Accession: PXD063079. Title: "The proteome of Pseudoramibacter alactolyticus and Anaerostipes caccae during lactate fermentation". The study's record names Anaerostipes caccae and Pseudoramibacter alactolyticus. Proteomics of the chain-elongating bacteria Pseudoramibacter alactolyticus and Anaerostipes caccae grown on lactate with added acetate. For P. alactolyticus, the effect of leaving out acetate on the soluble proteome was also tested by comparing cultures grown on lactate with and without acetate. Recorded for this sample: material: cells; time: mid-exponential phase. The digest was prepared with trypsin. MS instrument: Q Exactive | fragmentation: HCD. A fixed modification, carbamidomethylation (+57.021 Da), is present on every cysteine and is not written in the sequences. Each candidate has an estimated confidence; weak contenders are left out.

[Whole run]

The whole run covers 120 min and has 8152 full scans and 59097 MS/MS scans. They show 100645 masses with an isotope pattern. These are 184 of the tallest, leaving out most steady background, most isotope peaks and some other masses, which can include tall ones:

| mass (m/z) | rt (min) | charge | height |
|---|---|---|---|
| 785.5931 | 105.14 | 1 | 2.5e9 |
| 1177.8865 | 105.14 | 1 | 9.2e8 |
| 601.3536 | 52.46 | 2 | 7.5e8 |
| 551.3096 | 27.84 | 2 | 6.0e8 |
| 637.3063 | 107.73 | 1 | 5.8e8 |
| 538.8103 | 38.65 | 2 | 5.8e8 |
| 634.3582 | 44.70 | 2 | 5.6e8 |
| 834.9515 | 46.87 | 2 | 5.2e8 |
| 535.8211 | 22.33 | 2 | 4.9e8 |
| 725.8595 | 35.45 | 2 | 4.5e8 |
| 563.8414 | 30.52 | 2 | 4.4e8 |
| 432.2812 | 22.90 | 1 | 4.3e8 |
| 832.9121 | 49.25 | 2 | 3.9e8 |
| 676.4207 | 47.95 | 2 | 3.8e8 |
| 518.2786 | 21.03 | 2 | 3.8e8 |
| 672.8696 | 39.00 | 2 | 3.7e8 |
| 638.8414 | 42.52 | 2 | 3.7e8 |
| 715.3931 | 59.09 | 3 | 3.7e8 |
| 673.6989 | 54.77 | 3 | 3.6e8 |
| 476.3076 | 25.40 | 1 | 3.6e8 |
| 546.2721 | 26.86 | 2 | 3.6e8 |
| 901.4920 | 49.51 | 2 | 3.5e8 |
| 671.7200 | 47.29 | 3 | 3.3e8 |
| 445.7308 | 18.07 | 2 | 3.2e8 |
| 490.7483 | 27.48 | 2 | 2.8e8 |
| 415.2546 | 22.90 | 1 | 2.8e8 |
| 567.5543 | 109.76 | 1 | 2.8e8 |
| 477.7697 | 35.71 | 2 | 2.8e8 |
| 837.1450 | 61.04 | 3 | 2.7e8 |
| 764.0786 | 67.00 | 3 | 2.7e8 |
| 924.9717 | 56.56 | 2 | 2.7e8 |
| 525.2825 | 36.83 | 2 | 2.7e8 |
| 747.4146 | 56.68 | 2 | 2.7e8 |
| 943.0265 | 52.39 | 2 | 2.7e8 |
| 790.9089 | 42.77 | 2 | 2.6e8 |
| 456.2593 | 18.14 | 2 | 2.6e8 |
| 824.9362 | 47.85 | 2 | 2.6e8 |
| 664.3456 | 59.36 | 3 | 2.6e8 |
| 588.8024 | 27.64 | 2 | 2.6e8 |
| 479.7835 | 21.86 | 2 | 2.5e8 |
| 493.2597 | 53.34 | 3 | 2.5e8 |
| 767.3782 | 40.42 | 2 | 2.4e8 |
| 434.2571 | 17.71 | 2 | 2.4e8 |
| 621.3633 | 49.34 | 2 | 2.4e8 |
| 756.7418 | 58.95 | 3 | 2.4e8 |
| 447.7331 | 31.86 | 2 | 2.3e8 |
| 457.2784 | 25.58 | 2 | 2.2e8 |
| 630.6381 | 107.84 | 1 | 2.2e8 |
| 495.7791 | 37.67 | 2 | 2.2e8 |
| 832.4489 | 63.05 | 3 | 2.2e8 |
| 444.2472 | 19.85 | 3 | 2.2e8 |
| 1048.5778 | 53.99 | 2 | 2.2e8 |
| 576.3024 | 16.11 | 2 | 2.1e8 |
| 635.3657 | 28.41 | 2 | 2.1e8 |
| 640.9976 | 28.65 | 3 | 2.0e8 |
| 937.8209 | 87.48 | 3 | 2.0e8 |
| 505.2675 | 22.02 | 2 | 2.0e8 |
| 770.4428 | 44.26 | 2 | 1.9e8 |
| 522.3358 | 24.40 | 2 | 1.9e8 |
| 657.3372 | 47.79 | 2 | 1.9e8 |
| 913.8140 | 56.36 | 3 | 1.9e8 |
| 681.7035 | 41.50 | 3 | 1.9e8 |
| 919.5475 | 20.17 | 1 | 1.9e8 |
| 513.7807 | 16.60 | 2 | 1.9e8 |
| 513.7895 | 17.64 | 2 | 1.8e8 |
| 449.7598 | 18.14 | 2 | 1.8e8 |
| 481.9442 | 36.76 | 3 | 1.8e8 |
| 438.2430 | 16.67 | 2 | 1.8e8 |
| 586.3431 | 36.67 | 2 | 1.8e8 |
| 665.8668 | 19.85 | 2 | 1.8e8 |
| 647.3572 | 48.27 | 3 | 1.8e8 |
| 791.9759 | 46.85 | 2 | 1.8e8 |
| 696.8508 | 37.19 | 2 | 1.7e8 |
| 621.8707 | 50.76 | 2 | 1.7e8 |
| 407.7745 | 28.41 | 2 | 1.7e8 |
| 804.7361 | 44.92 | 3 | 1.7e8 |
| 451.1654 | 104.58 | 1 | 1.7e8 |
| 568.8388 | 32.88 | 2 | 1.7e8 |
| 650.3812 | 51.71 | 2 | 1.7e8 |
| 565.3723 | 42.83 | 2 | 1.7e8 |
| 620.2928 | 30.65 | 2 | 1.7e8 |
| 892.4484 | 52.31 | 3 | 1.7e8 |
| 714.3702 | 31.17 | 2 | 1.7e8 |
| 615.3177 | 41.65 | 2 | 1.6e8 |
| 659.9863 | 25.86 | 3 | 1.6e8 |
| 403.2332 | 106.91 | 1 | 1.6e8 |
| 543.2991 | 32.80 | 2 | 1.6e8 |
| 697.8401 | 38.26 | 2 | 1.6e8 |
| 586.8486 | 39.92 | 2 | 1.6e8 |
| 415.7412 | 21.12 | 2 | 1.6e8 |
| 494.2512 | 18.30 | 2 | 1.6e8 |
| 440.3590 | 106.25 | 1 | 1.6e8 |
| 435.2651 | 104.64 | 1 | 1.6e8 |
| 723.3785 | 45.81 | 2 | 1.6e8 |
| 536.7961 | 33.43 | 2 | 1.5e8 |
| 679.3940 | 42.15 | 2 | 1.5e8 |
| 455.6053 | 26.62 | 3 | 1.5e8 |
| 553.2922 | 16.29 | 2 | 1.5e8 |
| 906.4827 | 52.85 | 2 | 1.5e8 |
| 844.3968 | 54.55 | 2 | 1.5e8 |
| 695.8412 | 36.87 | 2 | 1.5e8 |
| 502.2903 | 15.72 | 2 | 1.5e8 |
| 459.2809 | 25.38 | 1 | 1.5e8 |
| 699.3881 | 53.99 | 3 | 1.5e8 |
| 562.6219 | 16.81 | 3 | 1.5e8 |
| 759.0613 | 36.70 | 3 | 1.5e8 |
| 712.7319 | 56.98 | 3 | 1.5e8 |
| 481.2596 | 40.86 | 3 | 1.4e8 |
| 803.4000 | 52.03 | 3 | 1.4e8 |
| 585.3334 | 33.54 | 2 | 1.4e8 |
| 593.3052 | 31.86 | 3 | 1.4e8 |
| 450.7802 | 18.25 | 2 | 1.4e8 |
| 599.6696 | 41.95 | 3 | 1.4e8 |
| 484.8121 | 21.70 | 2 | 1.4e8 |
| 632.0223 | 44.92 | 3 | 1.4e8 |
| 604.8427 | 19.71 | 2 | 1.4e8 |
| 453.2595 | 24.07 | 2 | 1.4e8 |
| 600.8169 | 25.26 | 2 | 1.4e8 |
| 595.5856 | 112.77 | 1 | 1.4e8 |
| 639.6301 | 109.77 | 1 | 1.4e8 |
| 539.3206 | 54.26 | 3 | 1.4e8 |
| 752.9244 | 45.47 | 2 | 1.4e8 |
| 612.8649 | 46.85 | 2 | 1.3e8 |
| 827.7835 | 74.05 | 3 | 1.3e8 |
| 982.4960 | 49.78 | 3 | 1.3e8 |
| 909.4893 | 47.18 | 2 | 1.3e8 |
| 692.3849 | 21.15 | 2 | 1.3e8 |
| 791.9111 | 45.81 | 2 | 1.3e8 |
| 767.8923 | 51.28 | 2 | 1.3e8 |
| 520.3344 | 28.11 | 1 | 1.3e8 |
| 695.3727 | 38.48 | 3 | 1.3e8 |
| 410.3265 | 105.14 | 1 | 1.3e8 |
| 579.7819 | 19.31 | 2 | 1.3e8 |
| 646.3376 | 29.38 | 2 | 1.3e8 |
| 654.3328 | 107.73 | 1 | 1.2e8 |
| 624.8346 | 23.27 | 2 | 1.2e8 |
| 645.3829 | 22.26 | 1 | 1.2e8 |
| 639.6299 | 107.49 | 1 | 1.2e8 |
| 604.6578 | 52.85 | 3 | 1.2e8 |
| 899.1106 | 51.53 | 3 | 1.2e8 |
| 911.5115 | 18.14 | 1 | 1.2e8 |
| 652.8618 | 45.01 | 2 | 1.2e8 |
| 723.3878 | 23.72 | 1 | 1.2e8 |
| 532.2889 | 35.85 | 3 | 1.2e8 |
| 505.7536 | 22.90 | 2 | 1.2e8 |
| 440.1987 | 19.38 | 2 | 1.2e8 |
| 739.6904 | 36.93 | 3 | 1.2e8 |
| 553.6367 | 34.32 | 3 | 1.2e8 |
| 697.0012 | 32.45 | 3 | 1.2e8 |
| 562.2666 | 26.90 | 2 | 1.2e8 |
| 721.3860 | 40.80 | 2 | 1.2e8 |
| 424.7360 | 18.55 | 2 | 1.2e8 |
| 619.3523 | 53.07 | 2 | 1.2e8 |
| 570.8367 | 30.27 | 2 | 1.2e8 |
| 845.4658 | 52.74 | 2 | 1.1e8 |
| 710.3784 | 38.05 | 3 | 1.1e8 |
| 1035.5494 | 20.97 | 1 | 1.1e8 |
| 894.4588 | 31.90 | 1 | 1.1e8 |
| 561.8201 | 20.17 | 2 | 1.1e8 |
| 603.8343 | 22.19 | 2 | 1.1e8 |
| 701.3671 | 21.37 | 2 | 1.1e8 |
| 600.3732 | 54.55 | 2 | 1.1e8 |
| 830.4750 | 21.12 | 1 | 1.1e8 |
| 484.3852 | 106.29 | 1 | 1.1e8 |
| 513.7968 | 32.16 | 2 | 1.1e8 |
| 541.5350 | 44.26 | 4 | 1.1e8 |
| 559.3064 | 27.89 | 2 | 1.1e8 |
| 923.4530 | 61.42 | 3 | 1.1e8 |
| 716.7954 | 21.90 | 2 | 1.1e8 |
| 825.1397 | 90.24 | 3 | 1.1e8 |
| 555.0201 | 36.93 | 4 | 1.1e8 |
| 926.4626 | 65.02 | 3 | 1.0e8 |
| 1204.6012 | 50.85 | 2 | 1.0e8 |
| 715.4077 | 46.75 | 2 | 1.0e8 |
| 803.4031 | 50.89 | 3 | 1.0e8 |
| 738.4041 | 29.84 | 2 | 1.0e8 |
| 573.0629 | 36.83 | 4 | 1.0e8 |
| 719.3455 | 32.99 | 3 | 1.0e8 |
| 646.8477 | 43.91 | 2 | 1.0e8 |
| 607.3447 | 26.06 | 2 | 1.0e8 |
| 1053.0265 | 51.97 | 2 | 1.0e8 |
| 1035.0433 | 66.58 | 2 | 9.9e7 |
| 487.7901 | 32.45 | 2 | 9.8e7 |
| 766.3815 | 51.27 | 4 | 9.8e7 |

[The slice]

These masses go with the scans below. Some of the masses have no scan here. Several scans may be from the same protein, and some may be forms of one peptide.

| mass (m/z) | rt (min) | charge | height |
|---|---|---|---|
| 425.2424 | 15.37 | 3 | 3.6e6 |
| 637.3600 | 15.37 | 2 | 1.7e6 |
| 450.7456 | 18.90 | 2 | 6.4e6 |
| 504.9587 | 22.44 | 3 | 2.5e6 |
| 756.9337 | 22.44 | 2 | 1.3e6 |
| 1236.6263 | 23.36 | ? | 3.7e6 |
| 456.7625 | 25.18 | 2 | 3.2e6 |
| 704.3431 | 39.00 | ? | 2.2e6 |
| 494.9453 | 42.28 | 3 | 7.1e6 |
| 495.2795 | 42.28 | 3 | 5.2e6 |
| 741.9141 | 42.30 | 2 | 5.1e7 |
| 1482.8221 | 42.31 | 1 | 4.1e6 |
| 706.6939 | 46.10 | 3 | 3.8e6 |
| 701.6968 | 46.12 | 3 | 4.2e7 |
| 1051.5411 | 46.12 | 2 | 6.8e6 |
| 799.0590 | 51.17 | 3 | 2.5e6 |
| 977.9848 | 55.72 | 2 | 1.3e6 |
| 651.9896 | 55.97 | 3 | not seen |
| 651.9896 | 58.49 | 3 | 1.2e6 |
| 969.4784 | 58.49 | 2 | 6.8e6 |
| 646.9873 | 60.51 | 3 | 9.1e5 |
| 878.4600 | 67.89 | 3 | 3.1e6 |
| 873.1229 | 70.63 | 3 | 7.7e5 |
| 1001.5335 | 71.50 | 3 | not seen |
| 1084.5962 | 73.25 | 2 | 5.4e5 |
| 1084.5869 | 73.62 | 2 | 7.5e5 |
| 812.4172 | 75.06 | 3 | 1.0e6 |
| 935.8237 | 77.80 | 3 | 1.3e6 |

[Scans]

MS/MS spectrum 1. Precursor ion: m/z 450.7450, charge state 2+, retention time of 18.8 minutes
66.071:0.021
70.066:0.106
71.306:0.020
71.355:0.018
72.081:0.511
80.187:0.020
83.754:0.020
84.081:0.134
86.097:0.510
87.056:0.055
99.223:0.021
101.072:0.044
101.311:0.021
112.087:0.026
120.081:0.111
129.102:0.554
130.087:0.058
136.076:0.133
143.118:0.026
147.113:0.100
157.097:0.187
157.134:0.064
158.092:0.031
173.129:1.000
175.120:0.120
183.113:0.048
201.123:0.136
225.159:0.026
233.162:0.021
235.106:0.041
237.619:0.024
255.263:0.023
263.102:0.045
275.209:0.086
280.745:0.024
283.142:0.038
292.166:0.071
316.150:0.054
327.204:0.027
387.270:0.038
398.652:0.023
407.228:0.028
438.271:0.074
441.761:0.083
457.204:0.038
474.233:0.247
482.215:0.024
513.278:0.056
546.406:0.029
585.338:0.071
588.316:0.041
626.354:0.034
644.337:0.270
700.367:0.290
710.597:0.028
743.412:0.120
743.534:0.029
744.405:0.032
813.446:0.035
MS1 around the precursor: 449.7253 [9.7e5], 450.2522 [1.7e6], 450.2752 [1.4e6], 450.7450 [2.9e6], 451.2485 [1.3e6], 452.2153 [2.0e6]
Leading candidate: SLDFYKK
Estimated probability: 99%
Fragment matches: 147.11 y1+ | 275.21 y2+ | 438.27 y3+ | 585.34 y4+ | 700.37 y5+ | 813.45 y6+ | 407.23 y6++ | 201.12 b2+ | 316.15 b3+ | 129.10 y1-H2O+ | 130.09 y1-NH3+ | 183.11 b2-H2O+ | 173.13 a2+ | 235.11 int(DF-CO) | 263.10 int(DF) | 292.17 int(YK) | 84.08 imm K-NH3 | 86.10 imm L/I | 120.08 imm F | 136.08 imm Y

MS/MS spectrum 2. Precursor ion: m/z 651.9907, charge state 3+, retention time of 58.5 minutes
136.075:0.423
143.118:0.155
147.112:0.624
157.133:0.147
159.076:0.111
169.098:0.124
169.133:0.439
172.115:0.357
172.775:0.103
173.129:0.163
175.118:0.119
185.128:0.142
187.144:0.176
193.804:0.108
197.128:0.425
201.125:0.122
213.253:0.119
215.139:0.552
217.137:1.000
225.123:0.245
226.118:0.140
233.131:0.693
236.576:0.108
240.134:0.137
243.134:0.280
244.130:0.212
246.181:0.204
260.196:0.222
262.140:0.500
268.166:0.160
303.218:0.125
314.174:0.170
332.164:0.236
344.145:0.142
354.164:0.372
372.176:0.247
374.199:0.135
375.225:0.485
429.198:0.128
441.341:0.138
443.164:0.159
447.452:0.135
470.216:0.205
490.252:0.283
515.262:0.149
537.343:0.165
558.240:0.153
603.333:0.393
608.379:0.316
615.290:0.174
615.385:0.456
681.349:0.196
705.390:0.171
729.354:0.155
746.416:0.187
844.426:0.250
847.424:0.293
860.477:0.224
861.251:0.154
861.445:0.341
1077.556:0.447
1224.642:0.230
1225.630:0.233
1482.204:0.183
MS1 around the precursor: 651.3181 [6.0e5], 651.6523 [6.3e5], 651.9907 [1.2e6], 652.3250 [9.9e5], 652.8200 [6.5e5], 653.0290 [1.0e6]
Leading candidate: M[Oxidation]IAFNHFNFNVLDLDK
Estimated probability: 99%
Fragment matches: 147.11 y1+ | 262.14 y2+ | 375.23 y3+ | 490.25 y4+ | 603.33 y5+ | 1077.56 y9+ | 1224.64 y10+ | 681.35 y11++ | 847.42 y14++ | 332.16 b3+ | 244.13 y2-H2O+ | 729.35 y12-H2O++ | 197.13 b2-CH4SO+ | 268.17 b3-CH4SO+ | 233.13 a2+ | 344.15 int(DLD) | 470.22 int(AFNH)

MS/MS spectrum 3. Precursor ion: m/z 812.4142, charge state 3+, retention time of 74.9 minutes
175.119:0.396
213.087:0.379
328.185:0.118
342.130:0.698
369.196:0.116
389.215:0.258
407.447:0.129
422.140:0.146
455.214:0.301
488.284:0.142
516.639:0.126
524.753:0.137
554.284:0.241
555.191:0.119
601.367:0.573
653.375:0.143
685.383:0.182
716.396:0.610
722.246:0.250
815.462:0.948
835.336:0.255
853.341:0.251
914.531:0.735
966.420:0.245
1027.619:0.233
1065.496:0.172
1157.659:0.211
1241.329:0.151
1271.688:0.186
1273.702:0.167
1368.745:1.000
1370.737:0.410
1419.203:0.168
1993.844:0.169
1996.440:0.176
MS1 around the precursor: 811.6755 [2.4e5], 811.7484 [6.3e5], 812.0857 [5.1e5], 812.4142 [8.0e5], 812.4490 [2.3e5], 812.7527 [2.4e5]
Leading candidate: EYM[Oxidation]DQGLLVPDELVVDLVVDR at M+2
Estimated probability: 99%
Fragment matches: 175.12 y1+ | 389.22 y3+ | 488.28 y4+ | 601.37 y5+ | 716.40 y6+ | 815.46 y7+ | 914.53 y8+ | 1027.62 y9+ | 1271.69 y11+ | 1368.75 y12+ | 853.34 b7+ | 966.42 b8+ | 1065.50 b9+ | 422.14 b3-H2O+ | 722.25 b6-H2O+ | 835.34 b7-H2O+ | 213.09 int(PD) | 328.19 int(VDL) | 342.13 int(PDE) | 455.21 int(PDEL) | 554.28 int(PDELV)

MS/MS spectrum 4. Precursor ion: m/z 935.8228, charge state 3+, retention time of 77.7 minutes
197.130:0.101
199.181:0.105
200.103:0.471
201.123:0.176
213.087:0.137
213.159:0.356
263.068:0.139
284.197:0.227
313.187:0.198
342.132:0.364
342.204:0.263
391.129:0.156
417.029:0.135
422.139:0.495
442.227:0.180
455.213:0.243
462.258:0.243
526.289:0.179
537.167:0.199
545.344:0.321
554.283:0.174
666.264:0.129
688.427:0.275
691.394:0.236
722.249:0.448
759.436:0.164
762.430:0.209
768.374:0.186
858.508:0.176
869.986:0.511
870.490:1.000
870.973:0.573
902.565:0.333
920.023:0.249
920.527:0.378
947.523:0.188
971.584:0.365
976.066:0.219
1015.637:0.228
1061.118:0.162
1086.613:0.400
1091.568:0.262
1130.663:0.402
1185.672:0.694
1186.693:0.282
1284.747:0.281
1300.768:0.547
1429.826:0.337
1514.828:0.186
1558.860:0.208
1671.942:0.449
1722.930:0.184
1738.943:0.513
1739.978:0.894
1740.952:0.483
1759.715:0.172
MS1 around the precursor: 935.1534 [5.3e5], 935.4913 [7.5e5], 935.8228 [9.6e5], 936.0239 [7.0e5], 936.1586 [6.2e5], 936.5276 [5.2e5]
Leading candidate: EYM[Oxidation]DQGLLVPDELVVDLVVDRIEK at M+2
Estimated probability: 90%
Fragment matches: 545.34 y4+ | 759.44 y6+ | 858.51 y7+ | 971.58 y8+ | 1086.61 y9+ | 1185.67 y10+ | 1284.75 y11+ | 1738.94 y15+ | 869.99 y15++ | 976.07 y17++ | 1061.12 y19++ | 422.14 b3-H2O+ | 537.17 b4-H2O+ | 722.25 b6-H2O+ | 284.20 int(GLL) | 342.13 int(PDE) | 342.20 int(ELV) | 391.13 int(M[Oxidation]DQ) | 455.21 int(PDEL) | 554.28 int(PDELV) | 870.49 y15++ isotope

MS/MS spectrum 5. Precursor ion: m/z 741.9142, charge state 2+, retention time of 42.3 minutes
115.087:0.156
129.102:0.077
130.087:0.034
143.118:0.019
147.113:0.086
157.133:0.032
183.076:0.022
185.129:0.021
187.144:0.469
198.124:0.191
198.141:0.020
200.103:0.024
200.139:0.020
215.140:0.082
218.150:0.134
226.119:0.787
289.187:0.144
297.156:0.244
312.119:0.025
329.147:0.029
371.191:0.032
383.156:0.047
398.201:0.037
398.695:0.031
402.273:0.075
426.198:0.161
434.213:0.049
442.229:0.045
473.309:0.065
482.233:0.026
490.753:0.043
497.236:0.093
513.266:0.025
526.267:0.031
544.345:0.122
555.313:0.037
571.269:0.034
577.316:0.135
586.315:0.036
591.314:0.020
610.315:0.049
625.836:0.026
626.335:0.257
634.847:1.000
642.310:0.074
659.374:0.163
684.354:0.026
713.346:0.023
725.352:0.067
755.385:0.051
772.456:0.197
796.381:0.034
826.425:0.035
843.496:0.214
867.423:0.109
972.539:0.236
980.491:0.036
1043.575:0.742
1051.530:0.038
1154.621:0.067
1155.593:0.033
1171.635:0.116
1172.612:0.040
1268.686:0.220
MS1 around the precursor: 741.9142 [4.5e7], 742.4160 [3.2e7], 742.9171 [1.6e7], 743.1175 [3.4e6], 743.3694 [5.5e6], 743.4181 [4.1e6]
Leading candidate: TIPQAEALDAALAAK
Estimated probability: 99%
Fragment matches: 147.11 y1+ | 218.15 y2+ | 289.19 y3+ | 402.27 y4+ | 473.31 y5+ | 544.35 y6+ | 659.37 y7+ | 772.46 y8+ | 843.50 y9+ | 972.54 y10+ | 1043.58 y11+ | 1171.64 y12+ | 586.32 y12++ | 1268.69 y13+ | 634.85 y13++ | 215.14 b2+ | 129.10 y1-H2O+ | 130.09 y1-NH3+ | 200.14 y2-H2O+ | 577.32 y12-H2O++ | 625.84 y13-H2O++ | 626.34 y13-NH3++ | 187.14 a2+ | 157.13 int(AL-CO) | 185.13 int(AL) | 198.12 int(PQ-CO) | 200.10 int(QA) | 226.12 int(PQ) | 297.16 int(PQA) | 329.15 int(QAE) | 371.19 int(ALDA) | 426.20 int(PQAE) | 497.24 int(PQAEA)

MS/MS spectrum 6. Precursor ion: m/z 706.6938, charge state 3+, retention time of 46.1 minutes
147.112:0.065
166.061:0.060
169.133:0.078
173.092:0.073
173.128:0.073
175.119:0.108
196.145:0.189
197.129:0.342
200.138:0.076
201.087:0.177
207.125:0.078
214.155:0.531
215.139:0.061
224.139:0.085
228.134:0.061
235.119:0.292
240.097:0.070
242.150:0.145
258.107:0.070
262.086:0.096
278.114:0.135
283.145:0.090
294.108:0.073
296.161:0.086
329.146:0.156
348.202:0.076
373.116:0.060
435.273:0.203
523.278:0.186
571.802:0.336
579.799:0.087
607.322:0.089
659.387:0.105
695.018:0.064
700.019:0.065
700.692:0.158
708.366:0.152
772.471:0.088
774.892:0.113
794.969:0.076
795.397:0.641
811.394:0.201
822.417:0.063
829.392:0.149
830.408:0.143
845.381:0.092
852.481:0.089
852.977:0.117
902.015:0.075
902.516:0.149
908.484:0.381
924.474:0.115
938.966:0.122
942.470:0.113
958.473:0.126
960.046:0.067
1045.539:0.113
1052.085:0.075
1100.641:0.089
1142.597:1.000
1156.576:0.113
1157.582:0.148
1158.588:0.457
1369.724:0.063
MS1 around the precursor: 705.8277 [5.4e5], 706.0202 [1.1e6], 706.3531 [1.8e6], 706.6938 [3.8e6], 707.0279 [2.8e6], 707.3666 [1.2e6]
Leading candidate: QIAEQYNIP[Oxidation]HISTGDIFR
Estimated probability: 60%
Fragment matches: 175.12 y1+ | 435.27 y3+ | 607.32 y5+ | 708.37 y6+ | 795.40 y7+ | 908.48 y8+ | 1045.54 y9+ | 523.28 y9++ | 1158.59 y10+ | 579.80 y10++ | 774.89 y13++ | 938.97 y16++ | 242.15 b2+ | 830.41 y14-NH3++ | 224.14 b2-H2O+ | 296.16 b3-NH3+ | 829.39 b7-H2O+ | 942.47 b8-H2O+ | 214.16 a2+ | 700.69 p-H2O+++ | 173.09 int(AE-CO) | 200.14 int(NI-CO) | 201.09 int(AE) | 228.13 int(NI) | 240.10 int(EQ-H2O) | 258.11 int(EQ) | 278.11 int(YN) | 329.15 int(AEQ)

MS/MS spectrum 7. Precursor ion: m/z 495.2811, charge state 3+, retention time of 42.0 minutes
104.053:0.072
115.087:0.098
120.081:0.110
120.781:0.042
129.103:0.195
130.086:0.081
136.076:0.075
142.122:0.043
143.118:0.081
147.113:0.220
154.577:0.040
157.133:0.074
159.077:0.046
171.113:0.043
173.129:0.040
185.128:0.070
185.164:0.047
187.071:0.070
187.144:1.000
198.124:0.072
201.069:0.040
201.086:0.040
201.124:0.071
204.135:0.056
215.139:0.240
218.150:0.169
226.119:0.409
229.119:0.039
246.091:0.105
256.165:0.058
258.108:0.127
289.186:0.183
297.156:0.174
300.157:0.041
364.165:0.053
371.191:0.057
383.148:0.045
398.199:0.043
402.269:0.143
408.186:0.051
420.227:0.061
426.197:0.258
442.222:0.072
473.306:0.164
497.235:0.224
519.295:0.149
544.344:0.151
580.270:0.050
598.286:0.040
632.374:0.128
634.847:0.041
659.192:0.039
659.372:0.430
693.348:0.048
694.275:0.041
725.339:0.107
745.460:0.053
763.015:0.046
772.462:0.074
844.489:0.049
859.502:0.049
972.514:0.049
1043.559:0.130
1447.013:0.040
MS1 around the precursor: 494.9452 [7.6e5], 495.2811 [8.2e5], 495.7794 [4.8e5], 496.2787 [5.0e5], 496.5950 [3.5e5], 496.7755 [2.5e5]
Leading candidate: TIPQAEALDAALAAK at M+1
Estimated probability: 99%
Fragment matches: 147.11 y1+ | 218.15 y2+ | 289.19 y3+ | 402.27 y4+ | 473.31 y5+ | 544.34 y6+ | 659.37 y7+ | 772.46 y8+ | 1043.56 y11+ | 634.85 y13++ | 215.14 b2+ | 129.10 y1-H2O+ | 130.09 y1-NH3+ | 201.12 y2-NH3+ | 693.35 b7-H2O+ | 187.14 a2+ | 157.13 int(AL-CO) | 159.08 int(DA-CO) | 185.13 int(AL) | 187.07 int(DA) | 198.12 int(PQ-CO) | 201.09 int(AE) | 226.12 int(PQ) | 229.12 int(LD) | 256.17 int(AAL) | 258.11 int(DAA) | 297.16 int(PQA) | 300.16 int(ALD) | 371.19 int(ALDA) | 426.20 int(PQAE) | 497.24 int(PQAEA)

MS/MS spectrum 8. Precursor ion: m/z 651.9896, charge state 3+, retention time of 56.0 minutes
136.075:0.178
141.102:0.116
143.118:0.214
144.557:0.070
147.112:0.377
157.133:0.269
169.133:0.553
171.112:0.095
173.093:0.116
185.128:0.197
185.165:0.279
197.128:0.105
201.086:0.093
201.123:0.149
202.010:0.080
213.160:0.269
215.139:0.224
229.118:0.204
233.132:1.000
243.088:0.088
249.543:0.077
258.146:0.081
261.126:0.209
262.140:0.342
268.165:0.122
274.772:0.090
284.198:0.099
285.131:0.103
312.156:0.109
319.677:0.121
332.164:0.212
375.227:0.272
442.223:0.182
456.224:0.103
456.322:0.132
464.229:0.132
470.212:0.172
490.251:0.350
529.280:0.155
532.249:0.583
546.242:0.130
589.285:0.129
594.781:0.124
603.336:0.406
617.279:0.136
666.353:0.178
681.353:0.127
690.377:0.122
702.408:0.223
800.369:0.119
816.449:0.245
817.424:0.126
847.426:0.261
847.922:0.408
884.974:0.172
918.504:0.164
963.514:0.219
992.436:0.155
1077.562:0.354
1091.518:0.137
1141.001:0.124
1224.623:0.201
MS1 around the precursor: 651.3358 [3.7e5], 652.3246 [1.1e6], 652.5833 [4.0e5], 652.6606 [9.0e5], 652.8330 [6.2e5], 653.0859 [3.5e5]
Same precursor as scan 2, but 3 min earlier. Shared peaks include scan 2's y2+, y3+, y4+, y5+, y9+, y10+, y11++ and y14++.
Leading candidate: M[Oxidation]IAFNHFNFNVLDLDK
Estimated probability: 99%
Fragment matches: 147.11 y1+ | 262.14 y2+ | 375.23 y3+ | 490.25 y4+ | 603.34 y5+ | 702.41 y6+ | 816.45 y7+ | 963.51 y8+ | 1077.56 y9+ | 1224.62 y10+ | 681.35 y11++ | 847.43 y14++ | 261.13 b2+ | 332.16 b3+ | 197.13 b2-CH4SO+ | 268.17 b3-CH4SO+ | 529.28 b5-CH4SO+ | 233.13 a2+ | 470.21 int(AFNH) | 847.92 y14++ isotope

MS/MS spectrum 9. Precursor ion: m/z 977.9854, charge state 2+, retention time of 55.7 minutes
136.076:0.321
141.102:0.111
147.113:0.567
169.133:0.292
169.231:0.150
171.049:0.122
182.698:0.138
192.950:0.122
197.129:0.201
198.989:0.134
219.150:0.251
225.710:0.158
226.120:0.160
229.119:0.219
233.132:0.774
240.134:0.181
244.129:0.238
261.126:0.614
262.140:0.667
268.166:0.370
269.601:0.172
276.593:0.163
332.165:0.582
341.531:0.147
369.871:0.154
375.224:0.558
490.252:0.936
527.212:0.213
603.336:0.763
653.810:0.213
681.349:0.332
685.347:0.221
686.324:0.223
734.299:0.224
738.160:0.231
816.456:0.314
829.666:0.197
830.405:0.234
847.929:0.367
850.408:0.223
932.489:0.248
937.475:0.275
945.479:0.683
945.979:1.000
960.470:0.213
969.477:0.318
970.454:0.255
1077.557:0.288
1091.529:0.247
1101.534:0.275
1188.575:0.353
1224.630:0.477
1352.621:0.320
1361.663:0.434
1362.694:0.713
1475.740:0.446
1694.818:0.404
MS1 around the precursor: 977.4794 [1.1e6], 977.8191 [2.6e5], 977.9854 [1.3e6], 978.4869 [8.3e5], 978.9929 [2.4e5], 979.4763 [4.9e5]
Leading candidate: M[Oxidation]IAFNHFNFNVLDLDK at M+1
Estimated probability: 90%
Alternatives: M[Oxidation]IAFN[Deamidated]HFNFNVLDLDK 10%
Deamidation and a 13C precursor both add about 1 Da.
Fragment matches (top candidate): 147.11 y1+ | 262.14 y2+ | 375.22 y3+ | 490.25 y4+ | 603.34 y5+ | 816.46 y7+ | 1077.56 y9+ | 1224.63 y10+ | 681.35 y11++ | 1475.74 y12+ | 261.13 b2+ | 332.17 b3+ | 244.13 y2-H2O+ | 197.13 b2-CH4SO+ | 268.17 b3-CH4SO+ | 233.13 a2+ | 945.48 p-CH4SO++ | 229.12 int(LD) | 945.98 p-CH4SO++ isotope

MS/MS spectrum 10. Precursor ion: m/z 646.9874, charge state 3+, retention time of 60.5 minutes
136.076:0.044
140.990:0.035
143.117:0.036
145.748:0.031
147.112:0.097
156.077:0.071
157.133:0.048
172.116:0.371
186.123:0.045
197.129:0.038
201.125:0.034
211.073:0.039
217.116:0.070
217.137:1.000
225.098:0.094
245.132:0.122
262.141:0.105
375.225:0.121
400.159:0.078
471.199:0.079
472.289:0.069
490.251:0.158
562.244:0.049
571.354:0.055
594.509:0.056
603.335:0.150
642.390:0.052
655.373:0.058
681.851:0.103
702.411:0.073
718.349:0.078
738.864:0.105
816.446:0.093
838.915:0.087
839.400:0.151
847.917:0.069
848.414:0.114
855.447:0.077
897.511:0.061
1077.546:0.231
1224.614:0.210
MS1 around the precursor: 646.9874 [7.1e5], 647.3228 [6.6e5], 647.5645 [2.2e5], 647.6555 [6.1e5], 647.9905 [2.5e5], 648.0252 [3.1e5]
Compared with scan 8, the neutral mass is about 15.01 Da lighter. The peaks in common include that scan's y2+, y3+, y4+, y5+, y6+, y7+, y9+ and y10+.
Leading candidate: MIAFN[Deamidated]HFNFNVLDLDK
Estimated probability: 80%
Alternatives: MIAFNHFN[Deamidated]FNVLDLDK 10%
Localization is not certain.
Fragment matches (top candidate): 147.11 y1+ | 262.14 y2+ | 375.23 y3+ | 490.25 y4+ | 603.34 y5+ | 702.41 y6+ | 816.45 y7+ | 1077.55 y9+ | 1224.61 y10+ | 738.86 y12++ | 847.92 y14++ | 245.13 b2+ | 839.40 b14++ | 838.92 y14-H2O++ | 217.14 a2+ | 400.16 int(FN[Deamidated]H) | 471.20 int(AFN[Deamidated]H) | 848.41 y14++ isotope

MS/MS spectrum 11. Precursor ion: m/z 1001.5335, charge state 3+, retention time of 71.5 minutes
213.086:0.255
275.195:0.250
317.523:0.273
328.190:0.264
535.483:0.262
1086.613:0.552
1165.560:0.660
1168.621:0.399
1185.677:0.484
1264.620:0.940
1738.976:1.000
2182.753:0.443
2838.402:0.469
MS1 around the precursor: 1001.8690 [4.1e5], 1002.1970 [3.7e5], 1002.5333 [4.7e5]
Leading candidate: AKEYM[Oxidation]DQGLLVPDELVVDLVVDRIEK
Estimated probability: 60%
Fragment matches: 1086.61 y9+ | 1185.68 y10+ | 1738.98 y15+ | 1165.56 b10+ | 1264.62 b11+ | 213.09 int(PD)

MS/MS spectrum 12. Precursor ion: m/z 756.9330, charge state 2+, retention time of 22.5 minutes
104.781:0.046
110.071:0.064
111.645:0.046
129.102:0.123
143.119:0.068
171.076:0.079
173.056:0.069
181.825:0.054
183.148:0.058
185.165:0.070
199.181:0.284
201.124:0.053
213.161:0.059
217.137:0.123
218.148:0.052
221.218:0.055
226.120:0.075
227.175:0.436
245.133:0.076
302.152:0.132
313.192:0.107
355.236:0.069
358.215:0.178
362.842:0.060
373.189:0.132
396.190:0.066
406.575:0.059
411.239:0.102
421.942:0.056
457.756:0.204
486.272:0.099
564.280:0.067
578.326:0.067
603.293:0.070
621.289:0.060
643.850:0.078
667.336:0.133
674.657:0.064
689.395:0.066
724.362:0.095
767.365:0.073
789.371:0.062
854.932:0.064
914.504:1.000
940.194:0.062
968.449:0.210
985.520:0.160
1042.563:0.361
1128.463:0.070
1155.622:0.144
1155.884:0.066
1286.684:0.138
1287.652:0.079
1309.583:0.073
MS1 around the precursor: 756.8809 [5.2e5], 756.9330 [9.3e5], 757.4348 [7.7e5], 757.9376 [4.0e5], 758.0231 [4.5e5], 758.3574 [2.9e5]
Leading candidate: IIMLGAPGAGKGTQAK
Estimated probability: 90%
Fragment matches: 218.15 y2+ | 689.40 y7+ | 914.50 y10+ | 457.76 y10++ | 1042.56 y12+ | 578.33 y13++ | 1286.68 y14+ | 643.85 y14++ | 227.18 b2+ | 358.22 b3+ | 129.10 y1-H2O+ | 201.12 y2-NH3+ | 486.27 y5-H2O+ | 199.18 a2+ | 217.14 int(IM-CO) | 226.12 int(GAP) | 245.13 int(IM) | 302.15 int(MLG) | 373.19 int(MLGA)

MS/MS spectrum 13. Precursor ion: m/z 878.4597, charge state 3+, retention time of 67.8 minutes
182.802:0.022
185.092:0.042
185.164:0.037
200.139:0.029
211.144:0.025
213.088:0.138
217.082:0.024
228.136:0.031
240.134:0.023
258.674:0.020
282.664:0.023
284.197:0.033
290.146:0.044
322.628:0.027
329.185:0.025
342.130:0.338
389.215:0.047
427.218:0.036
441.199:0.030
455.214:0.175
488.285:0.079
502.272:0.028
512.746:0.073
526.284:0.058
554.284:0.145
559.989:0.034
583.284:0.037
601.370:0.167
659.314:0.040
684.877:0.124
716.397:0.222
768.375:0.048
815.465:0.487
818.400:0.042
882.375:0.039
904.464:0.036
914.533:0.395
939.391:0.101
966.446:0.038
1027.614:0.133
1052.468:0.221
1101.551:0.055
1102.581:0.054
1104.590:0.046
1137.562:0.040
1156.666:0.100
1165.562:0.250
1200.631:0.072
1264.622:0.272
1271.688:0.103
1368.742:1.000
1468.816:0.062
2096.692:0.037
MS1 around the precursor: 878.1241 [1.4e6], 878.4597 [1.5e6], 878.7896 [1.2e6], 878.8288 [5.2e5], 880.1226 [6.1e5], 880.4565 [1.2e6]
Leading candidate: AKEYM[Oxidation]DQGLLVPDELVVDLVVDR at M+1
Estimated probability: 99%
Fragment matches: 290.15 y2+ | 389.22 y3+ | 488.29 y4+ | 601.37 y5+ | 716.40 y6+ | 815.47 y7+ | 914.53 y8+ | 1027.61 y9+ | 1156.67 y10+ | 1271.69 y11+ | 1368.74 y12+ | 684.88 y12++ | 200.14 b2+ | 329.19 b3+ | 882.38 b7+ | 939.39 b8+ | 1052.47 b9+ | 1165.56 b10+ | 583.28 b10++ | 1264.62 b11+ | 1200.63 b11-CH4SO+ | 1137.56 a10+ | 185.09 int(PD-CO) | 213.09 int(PD) | 284.20 int(GLL) | 342.13 int(PDE) | 441.20 int(VPDE) | 455.21 int(PDEL) | 554.28 int(PDELV)

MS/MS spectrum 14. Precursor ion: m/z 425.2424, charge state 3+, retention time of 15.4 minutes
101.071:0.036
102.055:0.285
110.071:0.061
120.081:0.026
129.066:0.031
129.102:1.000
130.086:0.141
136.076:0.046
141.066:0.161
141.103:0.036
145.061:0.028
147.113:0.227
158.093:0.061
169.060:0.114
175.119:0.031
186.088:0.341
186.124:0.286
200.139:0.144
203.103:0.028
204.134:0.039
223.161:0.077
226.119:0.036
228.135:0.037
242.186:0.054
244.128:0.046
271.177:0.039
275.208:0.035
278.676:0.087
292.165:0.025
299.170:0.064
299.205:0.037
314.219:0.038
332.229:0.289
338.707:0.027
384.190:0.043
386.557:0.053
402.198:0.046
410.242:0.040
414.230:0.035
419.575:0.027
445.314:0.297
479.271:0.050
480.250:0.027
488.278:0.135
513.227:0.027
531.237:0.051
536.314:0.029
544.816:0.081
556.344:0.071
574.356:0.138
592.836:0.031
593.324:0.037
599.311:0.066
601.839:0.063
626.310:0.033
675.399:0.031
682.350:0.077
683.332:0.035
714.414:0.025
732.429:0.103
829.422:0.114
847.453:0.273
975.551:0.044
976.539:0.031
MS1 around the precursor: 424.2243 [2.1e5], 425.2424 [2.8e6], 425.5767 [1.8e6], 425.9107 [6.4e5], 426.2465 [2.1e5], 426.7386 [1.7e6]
Leading candidate: ANIKN[Deamidated]GTELGKK
Estimated probability: 99%
Fragment matches: 147.11 y1+ | 275.21 y2+ | 332.23 y3+ | 445.31 y4+ | 223.16 y4++ | 574.36 y5+ | 675.40 y6+ | 732.43 y7+ | 847.45 y8+ | 975.55 y9+ | 488.28 y9++ | 544.82 y10++ | 601.84 y11++ | 186.09 b2+ | 299.17 b3+ | 599.31 b6+ | 129.10 y1-H2O+ | 130.09 y1-NH3+ | 314.22 y3-H2O+ | 556.34 y5-H2O+ | 278.68 y5-H2O++ | 714.41 y7-H2O+ | 479.27 y9-H2O++ | 592.84 y11-H2O++ | 593.32 y11-NH3++ | 169.06 b2-NH3+ | 410.24 b4-NH3+ | 682.35 b7-H2O+ | 683.33 b7-NH3+ | 158.09 a2+ | 271.18 a3+ | 186.12 int(GK) | 200.14 int(NI-CO) | 228.14 int(NI) | 242.19 int(IK) | 244.13 int(KN[Deamidated]) | 402.20 int(KN[Deamidated]GT) | 102.06 imm E

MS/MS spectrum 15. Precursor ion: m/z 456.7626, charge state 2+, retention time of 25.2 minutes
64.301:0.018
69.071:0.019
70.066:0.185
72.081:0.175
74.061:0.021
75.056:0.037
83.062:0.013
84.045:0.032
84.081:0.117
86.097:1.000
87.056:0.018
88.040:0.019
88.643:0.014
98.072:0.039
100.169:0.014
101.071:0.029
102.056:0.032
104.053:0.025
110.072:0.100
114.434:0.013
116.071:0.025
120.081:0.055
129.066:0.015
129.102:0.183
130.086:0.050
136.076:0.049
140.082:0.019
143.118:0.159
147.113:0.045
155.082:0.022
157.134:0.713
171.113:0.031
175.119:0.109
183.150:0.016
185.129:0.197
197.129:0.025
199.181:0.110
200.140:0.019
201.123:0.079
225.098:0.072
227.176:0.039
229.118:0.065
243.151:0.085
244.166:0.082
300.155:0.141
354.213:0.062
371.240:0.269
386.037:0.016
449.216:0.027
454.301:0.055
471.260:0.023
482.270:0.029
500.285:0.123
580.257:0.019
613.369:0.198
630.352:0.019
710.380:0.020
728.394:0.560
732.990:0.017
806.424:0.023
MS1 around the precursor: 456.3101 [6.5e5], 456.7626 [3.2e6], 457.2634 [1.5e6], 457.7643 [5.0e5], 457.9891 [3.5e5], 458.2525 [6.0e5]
Leading candidate: ALDLEPVR
Estimated probability: 99%
Fragment matches: 175.12 y1+ | 371.24 y3+ | 500.29 y4+ | 613.37 y5+ | 728.39 y6+ | 185.13 b2+ | 300.16 b3+ | 354.21 y3-NH3+ | 482.27 y4-H2O+ | 710.38 y6-H2O+ | 157.13 a2+ | 197.13 int(PV) | 201.12 int(LD-CO) | 229.12 int(LD) | 70.07 imm P | 72.08 imm V | 84.05 imm E-H2O | 86.10 imm L/I | 88.04 imm D | 102.06 imm E

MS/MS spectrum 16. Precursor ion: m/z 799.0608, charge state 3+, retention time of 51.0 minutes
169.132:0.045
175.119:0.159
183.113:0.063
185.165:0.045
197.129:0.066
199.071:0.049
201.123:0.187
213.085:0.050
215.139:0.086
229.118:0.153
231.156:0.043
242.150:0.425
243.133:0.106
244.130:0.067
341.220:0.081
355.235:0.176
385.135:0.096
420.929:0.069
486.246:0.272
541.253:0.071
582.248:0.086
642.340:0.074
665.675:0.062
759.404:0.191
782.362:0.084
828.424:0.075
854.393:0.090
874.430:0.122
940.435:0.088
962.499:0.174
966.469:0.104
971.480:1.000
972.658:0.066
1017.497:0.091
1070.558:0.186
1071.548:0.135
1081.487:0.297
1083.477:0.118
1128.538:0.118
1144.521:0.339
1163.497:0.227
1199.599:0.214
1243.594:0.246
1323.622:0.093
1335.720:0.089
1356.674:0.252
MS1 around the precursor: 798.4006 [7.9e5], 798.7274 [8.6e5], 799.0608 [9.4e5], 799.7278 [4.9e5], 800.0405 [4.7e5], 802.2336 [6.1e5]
Leading candidate: DM[Oxidation]KIDYALDIEVPDENIIDR at M+2
Estimated probability: 90%
Fragment matches: 175.12 y1+ | 759.40 y6+ | 874.43 y7+ | 971.48 y8+ | 486.25 y8++ | 1070.56 y9+ | 1199.60 y10+ | 966.47 b8+ | 1081.49 b9+ | 541.25 b9++ | 1323.62 b11+ | 199.07 b2-CH4SO+ | 1017.50 b9-CH4SO+ | 341.22 int(NII)

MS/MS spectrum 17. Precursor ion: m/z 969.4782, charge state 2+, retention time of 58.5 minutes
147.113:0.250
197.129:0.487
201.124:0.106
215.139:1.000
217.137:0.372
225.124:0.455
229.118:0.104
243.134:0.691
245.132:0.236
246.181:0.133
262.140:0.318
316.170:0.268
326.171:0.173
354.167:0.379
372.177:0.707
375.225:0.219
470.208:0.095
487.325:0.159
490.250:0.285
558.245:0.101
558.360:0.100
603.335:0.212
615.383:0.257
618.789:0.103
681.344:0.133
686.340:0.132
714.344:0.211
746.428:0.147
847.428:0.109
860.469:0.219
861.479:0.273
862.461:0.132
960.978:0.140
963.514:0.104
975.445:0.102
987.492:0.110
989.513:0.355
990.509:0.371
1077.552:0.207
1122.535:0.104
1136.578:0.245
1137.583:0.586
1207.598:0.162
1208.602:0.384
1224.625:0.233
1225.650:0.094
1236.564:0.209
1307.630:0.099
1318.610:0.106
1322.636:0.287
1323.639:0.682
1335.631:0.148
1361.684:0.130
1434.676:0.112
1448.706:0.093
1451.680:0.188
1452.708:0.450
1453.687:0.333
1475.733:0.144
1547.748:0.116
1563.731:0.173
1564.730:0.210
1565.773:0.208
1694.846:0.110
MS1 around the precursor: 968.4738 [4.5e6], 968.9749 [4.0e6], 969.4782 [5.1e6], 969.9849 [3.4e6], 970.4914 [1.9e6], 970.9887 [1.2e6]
Relative to scan 8, this peptide measures about 16.01 Da lighter. Recurring here: that scan's y3+, y4+, y5+, y8+, y9+, y10+, y11++ and y14++.
Leading candidate: MIAFNHFNFNVLDLDK
Estimated probability: 90%
Fragment matches: 147.11 y1+ | 262.14 y2+ | 375.23 y3+ | 490.25 y4+ | 603.34 y5+ | 963.51 y8+ | 1077.55 y9+ | 1224.63 y10+ | 1361.68 y11+ | 681.34 y11++ | 1475.73 y12+ | 847.43 y14++ | 245.13 b2+ | 316.17 b3+ | 714.34 b6+ | 975.45 b8+ | 1122.54 b9+ | 1236.56 b10+ | 618.79 b10++ | 1335.63 b11+ | 1448.71 b12+ | 1563.73 b13+ | 1207.60 y10-NH3+ | 1318.61 b11-NH3+ | 217.14 a2+ | 686.34 a6+ | 1307.63 a11+ | 960.98 p-NH3++ | 1564.73 b13+ isotope
Probable co-eluting peptide: EIELEDAFENMGAQIVK, charge 2, m/z 968.47; its peaks: 243.13 b2+ | 246.18 y2+ | 372.18 b3+ | 487.33 y4+ | 558.36 y5+ | 615.38 y6+ | 746.43 y7+ | 860.47 y8+ | 989.51 y9+ | 1136.58 y10+ | 1322.64 y12+ | 1451.68 y13+

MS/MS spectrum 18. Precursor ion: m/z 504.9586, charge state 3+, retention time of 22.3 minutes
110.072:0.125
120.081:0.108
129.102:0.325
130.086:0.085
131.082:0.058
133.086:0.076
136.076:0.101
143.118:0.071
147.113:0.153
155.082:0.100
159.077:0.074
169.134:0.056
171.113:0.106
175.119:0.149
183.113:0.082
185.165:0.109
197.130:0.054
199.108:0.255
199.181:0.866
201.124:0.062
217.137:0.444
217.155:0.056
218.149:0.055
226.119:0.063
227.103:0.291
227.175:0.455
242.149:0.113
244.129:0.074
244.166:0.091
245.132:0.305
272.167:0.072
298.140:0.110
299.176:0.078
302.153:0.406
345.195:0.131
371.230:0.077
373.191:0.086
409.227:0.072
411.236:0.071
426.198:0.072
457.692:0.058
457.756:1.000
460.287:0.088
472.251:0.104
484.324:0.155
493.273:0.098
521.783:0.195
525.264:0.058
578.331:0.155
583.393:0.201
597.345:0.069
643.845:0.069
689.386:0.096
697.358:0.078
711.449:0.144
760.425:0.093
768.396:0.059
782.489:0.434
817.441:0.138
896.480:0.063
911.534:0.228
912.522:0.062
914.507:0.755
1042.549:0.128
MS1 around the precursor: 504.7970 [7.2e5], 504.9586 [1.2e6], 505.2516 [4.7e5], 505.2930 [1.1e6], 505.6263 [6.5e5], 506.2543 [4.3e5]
Same neutral mass as scan 12, in a different charge state and at about the same time. Recurring here: that scan's b2+, y2+, y7+, y10+, y10++, y12+, y13++ and y14++.
Leading candidate: IIMLGAPGAGKGTQAK
Estimated probability: 99%
Fragment matches: 147.11 y1+ | 218.15 y2+ | 689.39 y7+ | 345.20 y7++ | 760.43 y8+ | 817.44 y9+ | 409.23 y9++ | 914.51 y10+ | 457.76 y10++ | 493.27 y11++ | 1042.55 y12+ | 521.78 y12++ | 578.33 y13++ | 643.85 y14++ | 227.18 b2+ | 129.10 y1-H2O+ | 130.09 y1-NH3+ | 201.12 y2-NH3+ | 244.13 y5-NH3++ | 896.48 y10-H2O+ | 199.18 a2+ | 131.08 int(GT-CO) | 143.12 int(LG-CO) | 155.08 int(PG) | 159.08 int(GT) | 171.11 int(LG) | 217.14 int(IM-CO) | 226.12 int(GAP) | 242.15 int(LGA) | 245.13 int(IM) | 302.15 int(MLG) | 373.19 int(MLGA) | 411.24 int(PGAGK)

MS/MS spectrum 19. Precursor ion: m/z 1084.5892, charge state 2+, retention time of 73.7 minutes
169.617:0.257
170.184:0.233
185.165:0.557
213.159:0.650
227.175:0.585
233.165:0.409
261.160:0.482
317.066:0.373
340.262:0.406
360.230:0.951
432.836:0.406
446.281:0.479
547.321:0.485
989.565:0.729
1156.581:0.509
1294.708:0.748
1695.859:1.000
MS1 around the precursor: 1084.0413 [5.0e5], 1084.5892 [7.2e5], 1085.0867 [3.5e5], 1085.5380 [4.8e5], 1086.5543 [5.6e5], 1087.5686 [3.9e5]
Leading candidate: LVFLGDQTTGFSLELTWLK
Estimated probability: 90%
Fragment matches: 446.28 y3+ | 547.32 y4+ | 989.57 y8+ | 1294.71 y11+ | 1695.86 y15+ | 213.16 b2+ | 360.23 b3+ | 185.17 a2+ | 233.17 int(FL-CO) | 261.16 int(FL)

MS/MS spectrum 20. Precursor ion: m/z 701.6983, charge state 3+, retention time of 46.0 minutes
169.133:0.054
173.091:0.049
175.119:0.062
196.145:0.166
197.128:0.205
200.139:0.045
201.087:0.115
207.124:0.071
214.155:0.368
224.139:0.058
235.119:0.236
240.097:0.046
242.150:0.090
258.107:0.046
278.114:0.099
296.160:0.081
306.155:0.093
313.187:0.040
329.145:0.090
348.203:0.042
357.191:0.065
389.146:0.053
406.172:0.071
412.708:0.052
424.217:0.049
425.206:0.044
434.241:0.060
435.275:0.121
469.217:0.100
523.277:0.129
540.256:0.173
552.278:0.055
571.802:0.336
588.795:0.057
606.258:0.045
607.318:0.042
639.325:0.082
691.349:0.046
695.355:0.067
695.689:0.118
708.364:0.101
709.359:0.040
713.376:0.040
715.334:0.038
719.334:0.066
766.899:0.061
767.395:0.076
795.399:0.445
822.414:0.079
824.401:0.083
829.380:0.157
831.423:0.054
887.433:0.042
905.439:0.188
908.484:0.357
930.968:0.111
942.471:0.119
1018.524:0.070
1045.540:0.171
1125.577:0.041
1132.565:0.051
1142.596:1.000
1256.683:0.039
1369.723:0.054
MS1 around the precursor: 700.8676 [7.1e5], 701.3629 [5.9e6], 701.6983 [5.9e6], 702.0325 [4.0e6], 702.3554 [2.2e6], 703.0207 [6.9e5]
Leading candidate: QIAEQYNIPHISTGDIFR at M+1
Estimated probability: 99%
Fragment matches: 175.12 y1+ | 435.28 y3+ | 607.32 y5+ | 708.36 y6+ | 795.40 y7+ | 908.48 y8+ | 1045.54 y9+ | 523.28 y9++ | 1142.60 y10+ | 571.80 y10++ | 1369.72 y12+ | 766.90 y13++ | 930.97 y16++ | 242.15 b2+ | 313.19 b3+ | 691.35 y6-NH3+ | 1125.58 y10-NH3+ | 822.41 y14-NH3++ | 224.14 b2-H2O+ | 296.16 b3-NH3+ | 424.22 b4-H2O+ | 425.21 b4-NH3+ | 552.28 b5-H2O+ | 715.33 b6-H2O+ | 829.38 b7-H2O+ | 942.47 b8-H2O+ | 588.80 b10-H2O++ | 214.16 a2+ | 695.36 p-H2O+++ | 695.69 p-NH3+++ | 173.09 int(AE-CO) | 201.09 int(AE) | 207.12 int(PH-CO) | 235.12 int(PH) | 240.10 int(EQ-H2O) | 258.11 int(EQ) | 278.11 int(YN) | 329.15 int(AEQ) | 348.20 int(IPH) | 406.17 int(QYN) | 767.40 y13++ isotope

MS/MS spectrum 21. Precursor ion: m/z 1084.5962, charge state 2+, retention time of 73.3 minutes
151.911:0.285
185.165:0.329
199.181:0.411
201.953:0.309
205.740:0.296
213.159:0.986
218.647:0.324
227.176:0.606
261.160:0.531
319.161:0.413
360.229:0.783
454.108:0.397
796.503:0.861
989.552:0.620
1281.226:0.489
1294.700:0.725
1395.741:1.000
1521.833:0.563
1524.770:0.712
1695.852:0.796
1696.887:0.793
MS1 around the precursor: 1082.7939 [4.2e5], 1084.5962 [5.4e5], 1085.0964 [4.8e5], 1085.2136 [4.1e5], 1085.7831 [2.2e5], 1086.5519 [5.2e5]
The same precursor as scan 19 and at about the same time. The peaks in common include scan 19's b2+, b3+, y8+, y11+ and y15+.
Leading candidate: LVFLGDQTTGFSLELTWLK
Estimated probability: 90%
Fragment matches: 989.55 y8+ | 1294.70 y11+ | 1395.74 y12+ | 1695.85 y15+ | 213.16 b2+ | 360.23 b3+ | 185.17 a2+ | 261.16 int(FL)

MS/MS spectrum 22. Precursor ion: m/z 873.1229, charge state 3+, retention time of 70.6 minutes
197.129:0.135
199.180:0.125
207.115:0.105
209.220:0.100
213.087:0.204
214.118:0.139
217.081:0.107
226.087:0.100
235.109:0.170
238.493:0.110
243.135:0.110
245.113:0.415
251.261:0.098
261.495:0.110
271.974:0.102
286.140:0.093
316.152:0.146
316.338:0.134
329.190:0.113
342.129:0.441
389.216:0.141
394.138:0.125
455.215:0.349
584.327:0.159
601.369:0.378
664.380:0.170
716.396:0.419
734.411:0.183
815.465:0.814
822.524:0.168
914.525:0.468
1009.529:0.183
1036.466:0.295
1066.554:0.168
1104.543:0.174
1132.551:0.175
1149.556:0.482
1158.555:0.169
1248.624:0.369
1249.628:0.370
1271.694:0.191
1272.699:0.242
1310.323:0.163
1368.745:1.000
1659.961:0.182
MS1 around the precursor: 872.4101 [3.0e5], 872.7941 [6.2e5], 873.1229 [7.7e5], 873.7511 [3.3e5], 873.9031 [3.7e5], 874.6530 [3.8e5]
Leading candidate: AKEYMDQGLLVPDELVVDLVVDR at M+1
Estimated probability: 90%
Fragment matches: 389.22 y3+ | 601.37 y5+ | 716.40 y6+ | 815.47 y7+ | 914.53 y8+ | 1271.69 y11+ | 1368.75 y12+ | 734.41 y13++ | 1036.47 b9+ | 1149.56 b10+ | 1248.62 b11+ | 1132.55 b10-NH3+ | 197.13 int(VP) | 213.09 int(PD) | 243.14 int(EL) | 342.13 int(PDE) | 455.22 int(PDEL) | 1249.63 b11+ isotope | 1272.70 y11+ isotope

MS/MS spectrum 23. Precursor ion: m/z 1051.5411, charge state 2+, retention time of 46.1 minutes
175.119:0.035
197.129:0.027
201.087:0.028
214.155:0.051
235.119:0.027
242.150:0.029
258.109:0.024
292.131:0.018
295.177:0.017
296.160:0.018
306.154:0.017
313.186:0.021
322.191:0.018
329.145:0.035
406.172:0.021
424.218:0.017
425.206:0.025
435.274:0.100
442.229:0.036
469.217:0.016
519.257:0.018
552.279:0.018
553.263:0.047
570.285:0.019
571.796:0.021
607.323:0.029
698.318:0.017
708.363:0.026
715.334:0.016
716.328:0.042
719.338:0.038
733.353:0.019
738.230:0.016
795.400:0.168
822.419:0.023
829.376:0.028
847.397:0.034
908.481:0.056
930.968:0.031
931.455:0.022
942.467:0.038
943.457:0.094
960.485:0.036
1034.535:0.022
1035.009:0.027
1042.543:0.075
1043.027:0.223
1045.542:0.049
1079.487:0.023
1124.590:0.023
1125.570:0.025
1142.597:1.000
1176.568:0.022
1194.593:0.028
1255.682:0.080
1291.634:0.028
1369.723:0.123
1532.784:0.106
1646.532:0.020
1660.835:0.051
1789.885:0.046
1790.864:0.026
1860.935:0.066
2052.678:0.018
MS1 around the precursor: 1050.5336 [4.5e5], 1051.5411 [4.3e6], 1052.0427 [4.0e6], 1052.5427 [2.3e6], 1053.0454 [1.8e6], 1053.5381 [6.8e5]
Leading candidate: QIAEQYNIPHISTGDIFR
Estimated probability: 99%
Fragment matches: 175.12 y1+ | 322.19 y2+ | 435.27 y3+ | 607.32 y5+ | 708.36 y6+ | 795.40 y7+ | 908.48 y8+ | 1045.54 y9+ | 1142.60 y10+ | 571.80 y10++ | 1255.68 y11+ | 1369.72 y12+ | 1532.78 y13+ | 1660.84 y14+ | 1789.89 y15+ | 1860.94 y16+ | 930.97 y16++ | 242.15 b2+ | 313.19 b3+ | 442.23 b4+ | 570.29 b5+ | 733.35 b6+ | 847.40 b7+ | 960.49 b8+ | 1194.59 b10+ | 1124.59 y10-H2O+ | 1125.57 y10-NH3+ | 822.42 y14-NH3++ | 295.18 b3-H2O+ | 296.16 b3-NH3+ | 424.22 b4-H2O+ | 425.21 b4-NH3+ | 552.28 b5-H2O+ | 553.26 b5-NH3+ | 715.33 b6-H2O+ | 716.33 b6-NH3+ | 829.38 b7-H2O+ | 942.47 b8-H2O+ | 943.46 b8-NH3+ | 1176.57 b10-H2O+ | 214.16 a2+ | 1042.54 p-H2O++ | 1043.03 p-NH3++ | 201.09 int(AE) | 235.12 int(PH) | 258.11 int(EQ) | 292.13 int(QY) | 329.15 int(AEQ) | 406.17 int(QYN) | 519.26 int(QYNI)

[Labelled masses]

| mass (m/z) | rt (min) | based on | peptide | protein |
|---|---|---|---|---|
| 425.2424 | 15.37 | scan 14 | ANIKN[Deamidated]GTELGKK | adk |
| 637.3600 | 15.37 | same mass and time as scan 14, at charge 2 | ANIKN[Deamidated]GTELGKK | adk |
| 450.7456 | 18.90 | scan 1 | SLDFYKK | Lactoylglutathione lyase (B0MC67) |
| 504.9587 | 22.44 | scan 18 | IIMLGAPGAGKGTQAK | adk |
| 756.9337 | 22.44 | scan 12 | IIMLGAPGAGKGTQAK | adk |
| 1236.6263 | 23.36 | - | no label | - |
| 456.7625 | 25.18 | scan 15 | ALDLEPVR | Lactoylglutathione lyase (B0MC67) |
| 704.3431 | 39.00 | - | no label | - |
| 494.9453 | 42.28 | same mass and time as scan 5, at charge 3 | TIPQAEALDAALAAK | adk |
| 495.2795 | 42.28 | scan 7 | TIPQAEALDAALAAK at M+1 | adk |
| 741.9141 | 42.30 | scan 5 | TIPQAEALDAALAAK | adk |
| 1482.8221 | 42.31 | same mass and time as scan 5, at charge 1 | TIPQAEALDAALAAK | adk |
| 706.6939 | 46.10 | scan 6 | QIAEQYNIP[Oxidation]HISTGDIFR (uncertain) | adk, if the peptide is right |
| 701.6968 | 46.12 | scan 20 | QIAEQYNIPHISTGDIFR at M+1 | adk |
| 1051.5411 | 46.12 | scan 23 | QIAEQYNIPHISTGDIFR | adk |
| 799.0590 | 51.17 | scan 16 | DM[Oxidation]KIDYALDIEVPDENIIDR at M+2 | adk |
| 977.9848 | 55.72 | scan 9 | M[Oxidation]IAFNHFNFNVLDLDK at M+1 | Lactoylglutathione lyase (B0MC67) |
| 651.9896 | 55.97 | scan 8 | M[Oxidation]IAFNHFNFNVLDLDK | Lactoylglutathione lyase (B0MC67) |
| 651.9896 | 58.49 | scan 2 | M[Oxidation]IAFNHFNFNVLDLDK | Lactoylglutathione lyase (B0MC67) |
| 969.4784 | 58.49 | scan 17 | MIAFNHFNFNVLDLDK | Lactoylglutathione lyase (B0MC67) |
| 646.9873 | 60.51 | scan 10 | MIAFN[Deamidated]HFNFNVLDLDK (site uncertain) | Lactoylglutathione lyase (B0MC67) |
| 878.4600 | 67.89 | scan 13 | AKEYM[Oxidation]DQGLLVPDELVVDLVVDR at M+1 | adk |
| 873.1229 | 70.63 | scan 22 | AKEYMDQGLLVPDELVVDLVVDR at M+1 | adk |
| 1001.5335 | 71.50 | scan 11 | AKEYM[Oxidation]DQGLLVPDELVVDLVVDRIEK (uncertain) | adk, if the peptide is right |
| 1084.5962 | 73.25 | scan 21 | LVFLGDQTTGFSLELTWLK | Lactoylglutathione lyase (B0MC67) |
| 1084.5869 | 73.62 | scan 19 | LVFLGDQTTGFSLELTWLK | Lactoylglutathione lyase (B0MC67) |
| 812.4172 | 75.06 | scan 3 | EYM[Oxidation]DQGLLVPDELVVDLVVDR at M+2 | adk |
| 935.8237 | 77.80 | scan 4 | EYM[Oxidation]DQGLLVPDELVVDLVVDRIEK at M+2 | adk |

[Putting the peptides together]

- Scans 1, 2, 8, 9, 10, 15, 17, 19 and 21: 4 peptides of Lactoylglutathione lyase (ANACAC_01158, B0MC67, Anaerostipes caccae). These scans cover residues 1-31 and 42-60 of its 122 residues.
- Scans 3, 4, 5, 7, 12, 13, 14, 16, 18, 20, 22 and 23: 8 peptides of Adenylate kinase (adk, B0MGV8, Anaerostipes caccae). These scans cover residues 3-74 and 89-123 of its 214 residues. Scans 6 and 11 may belong here too.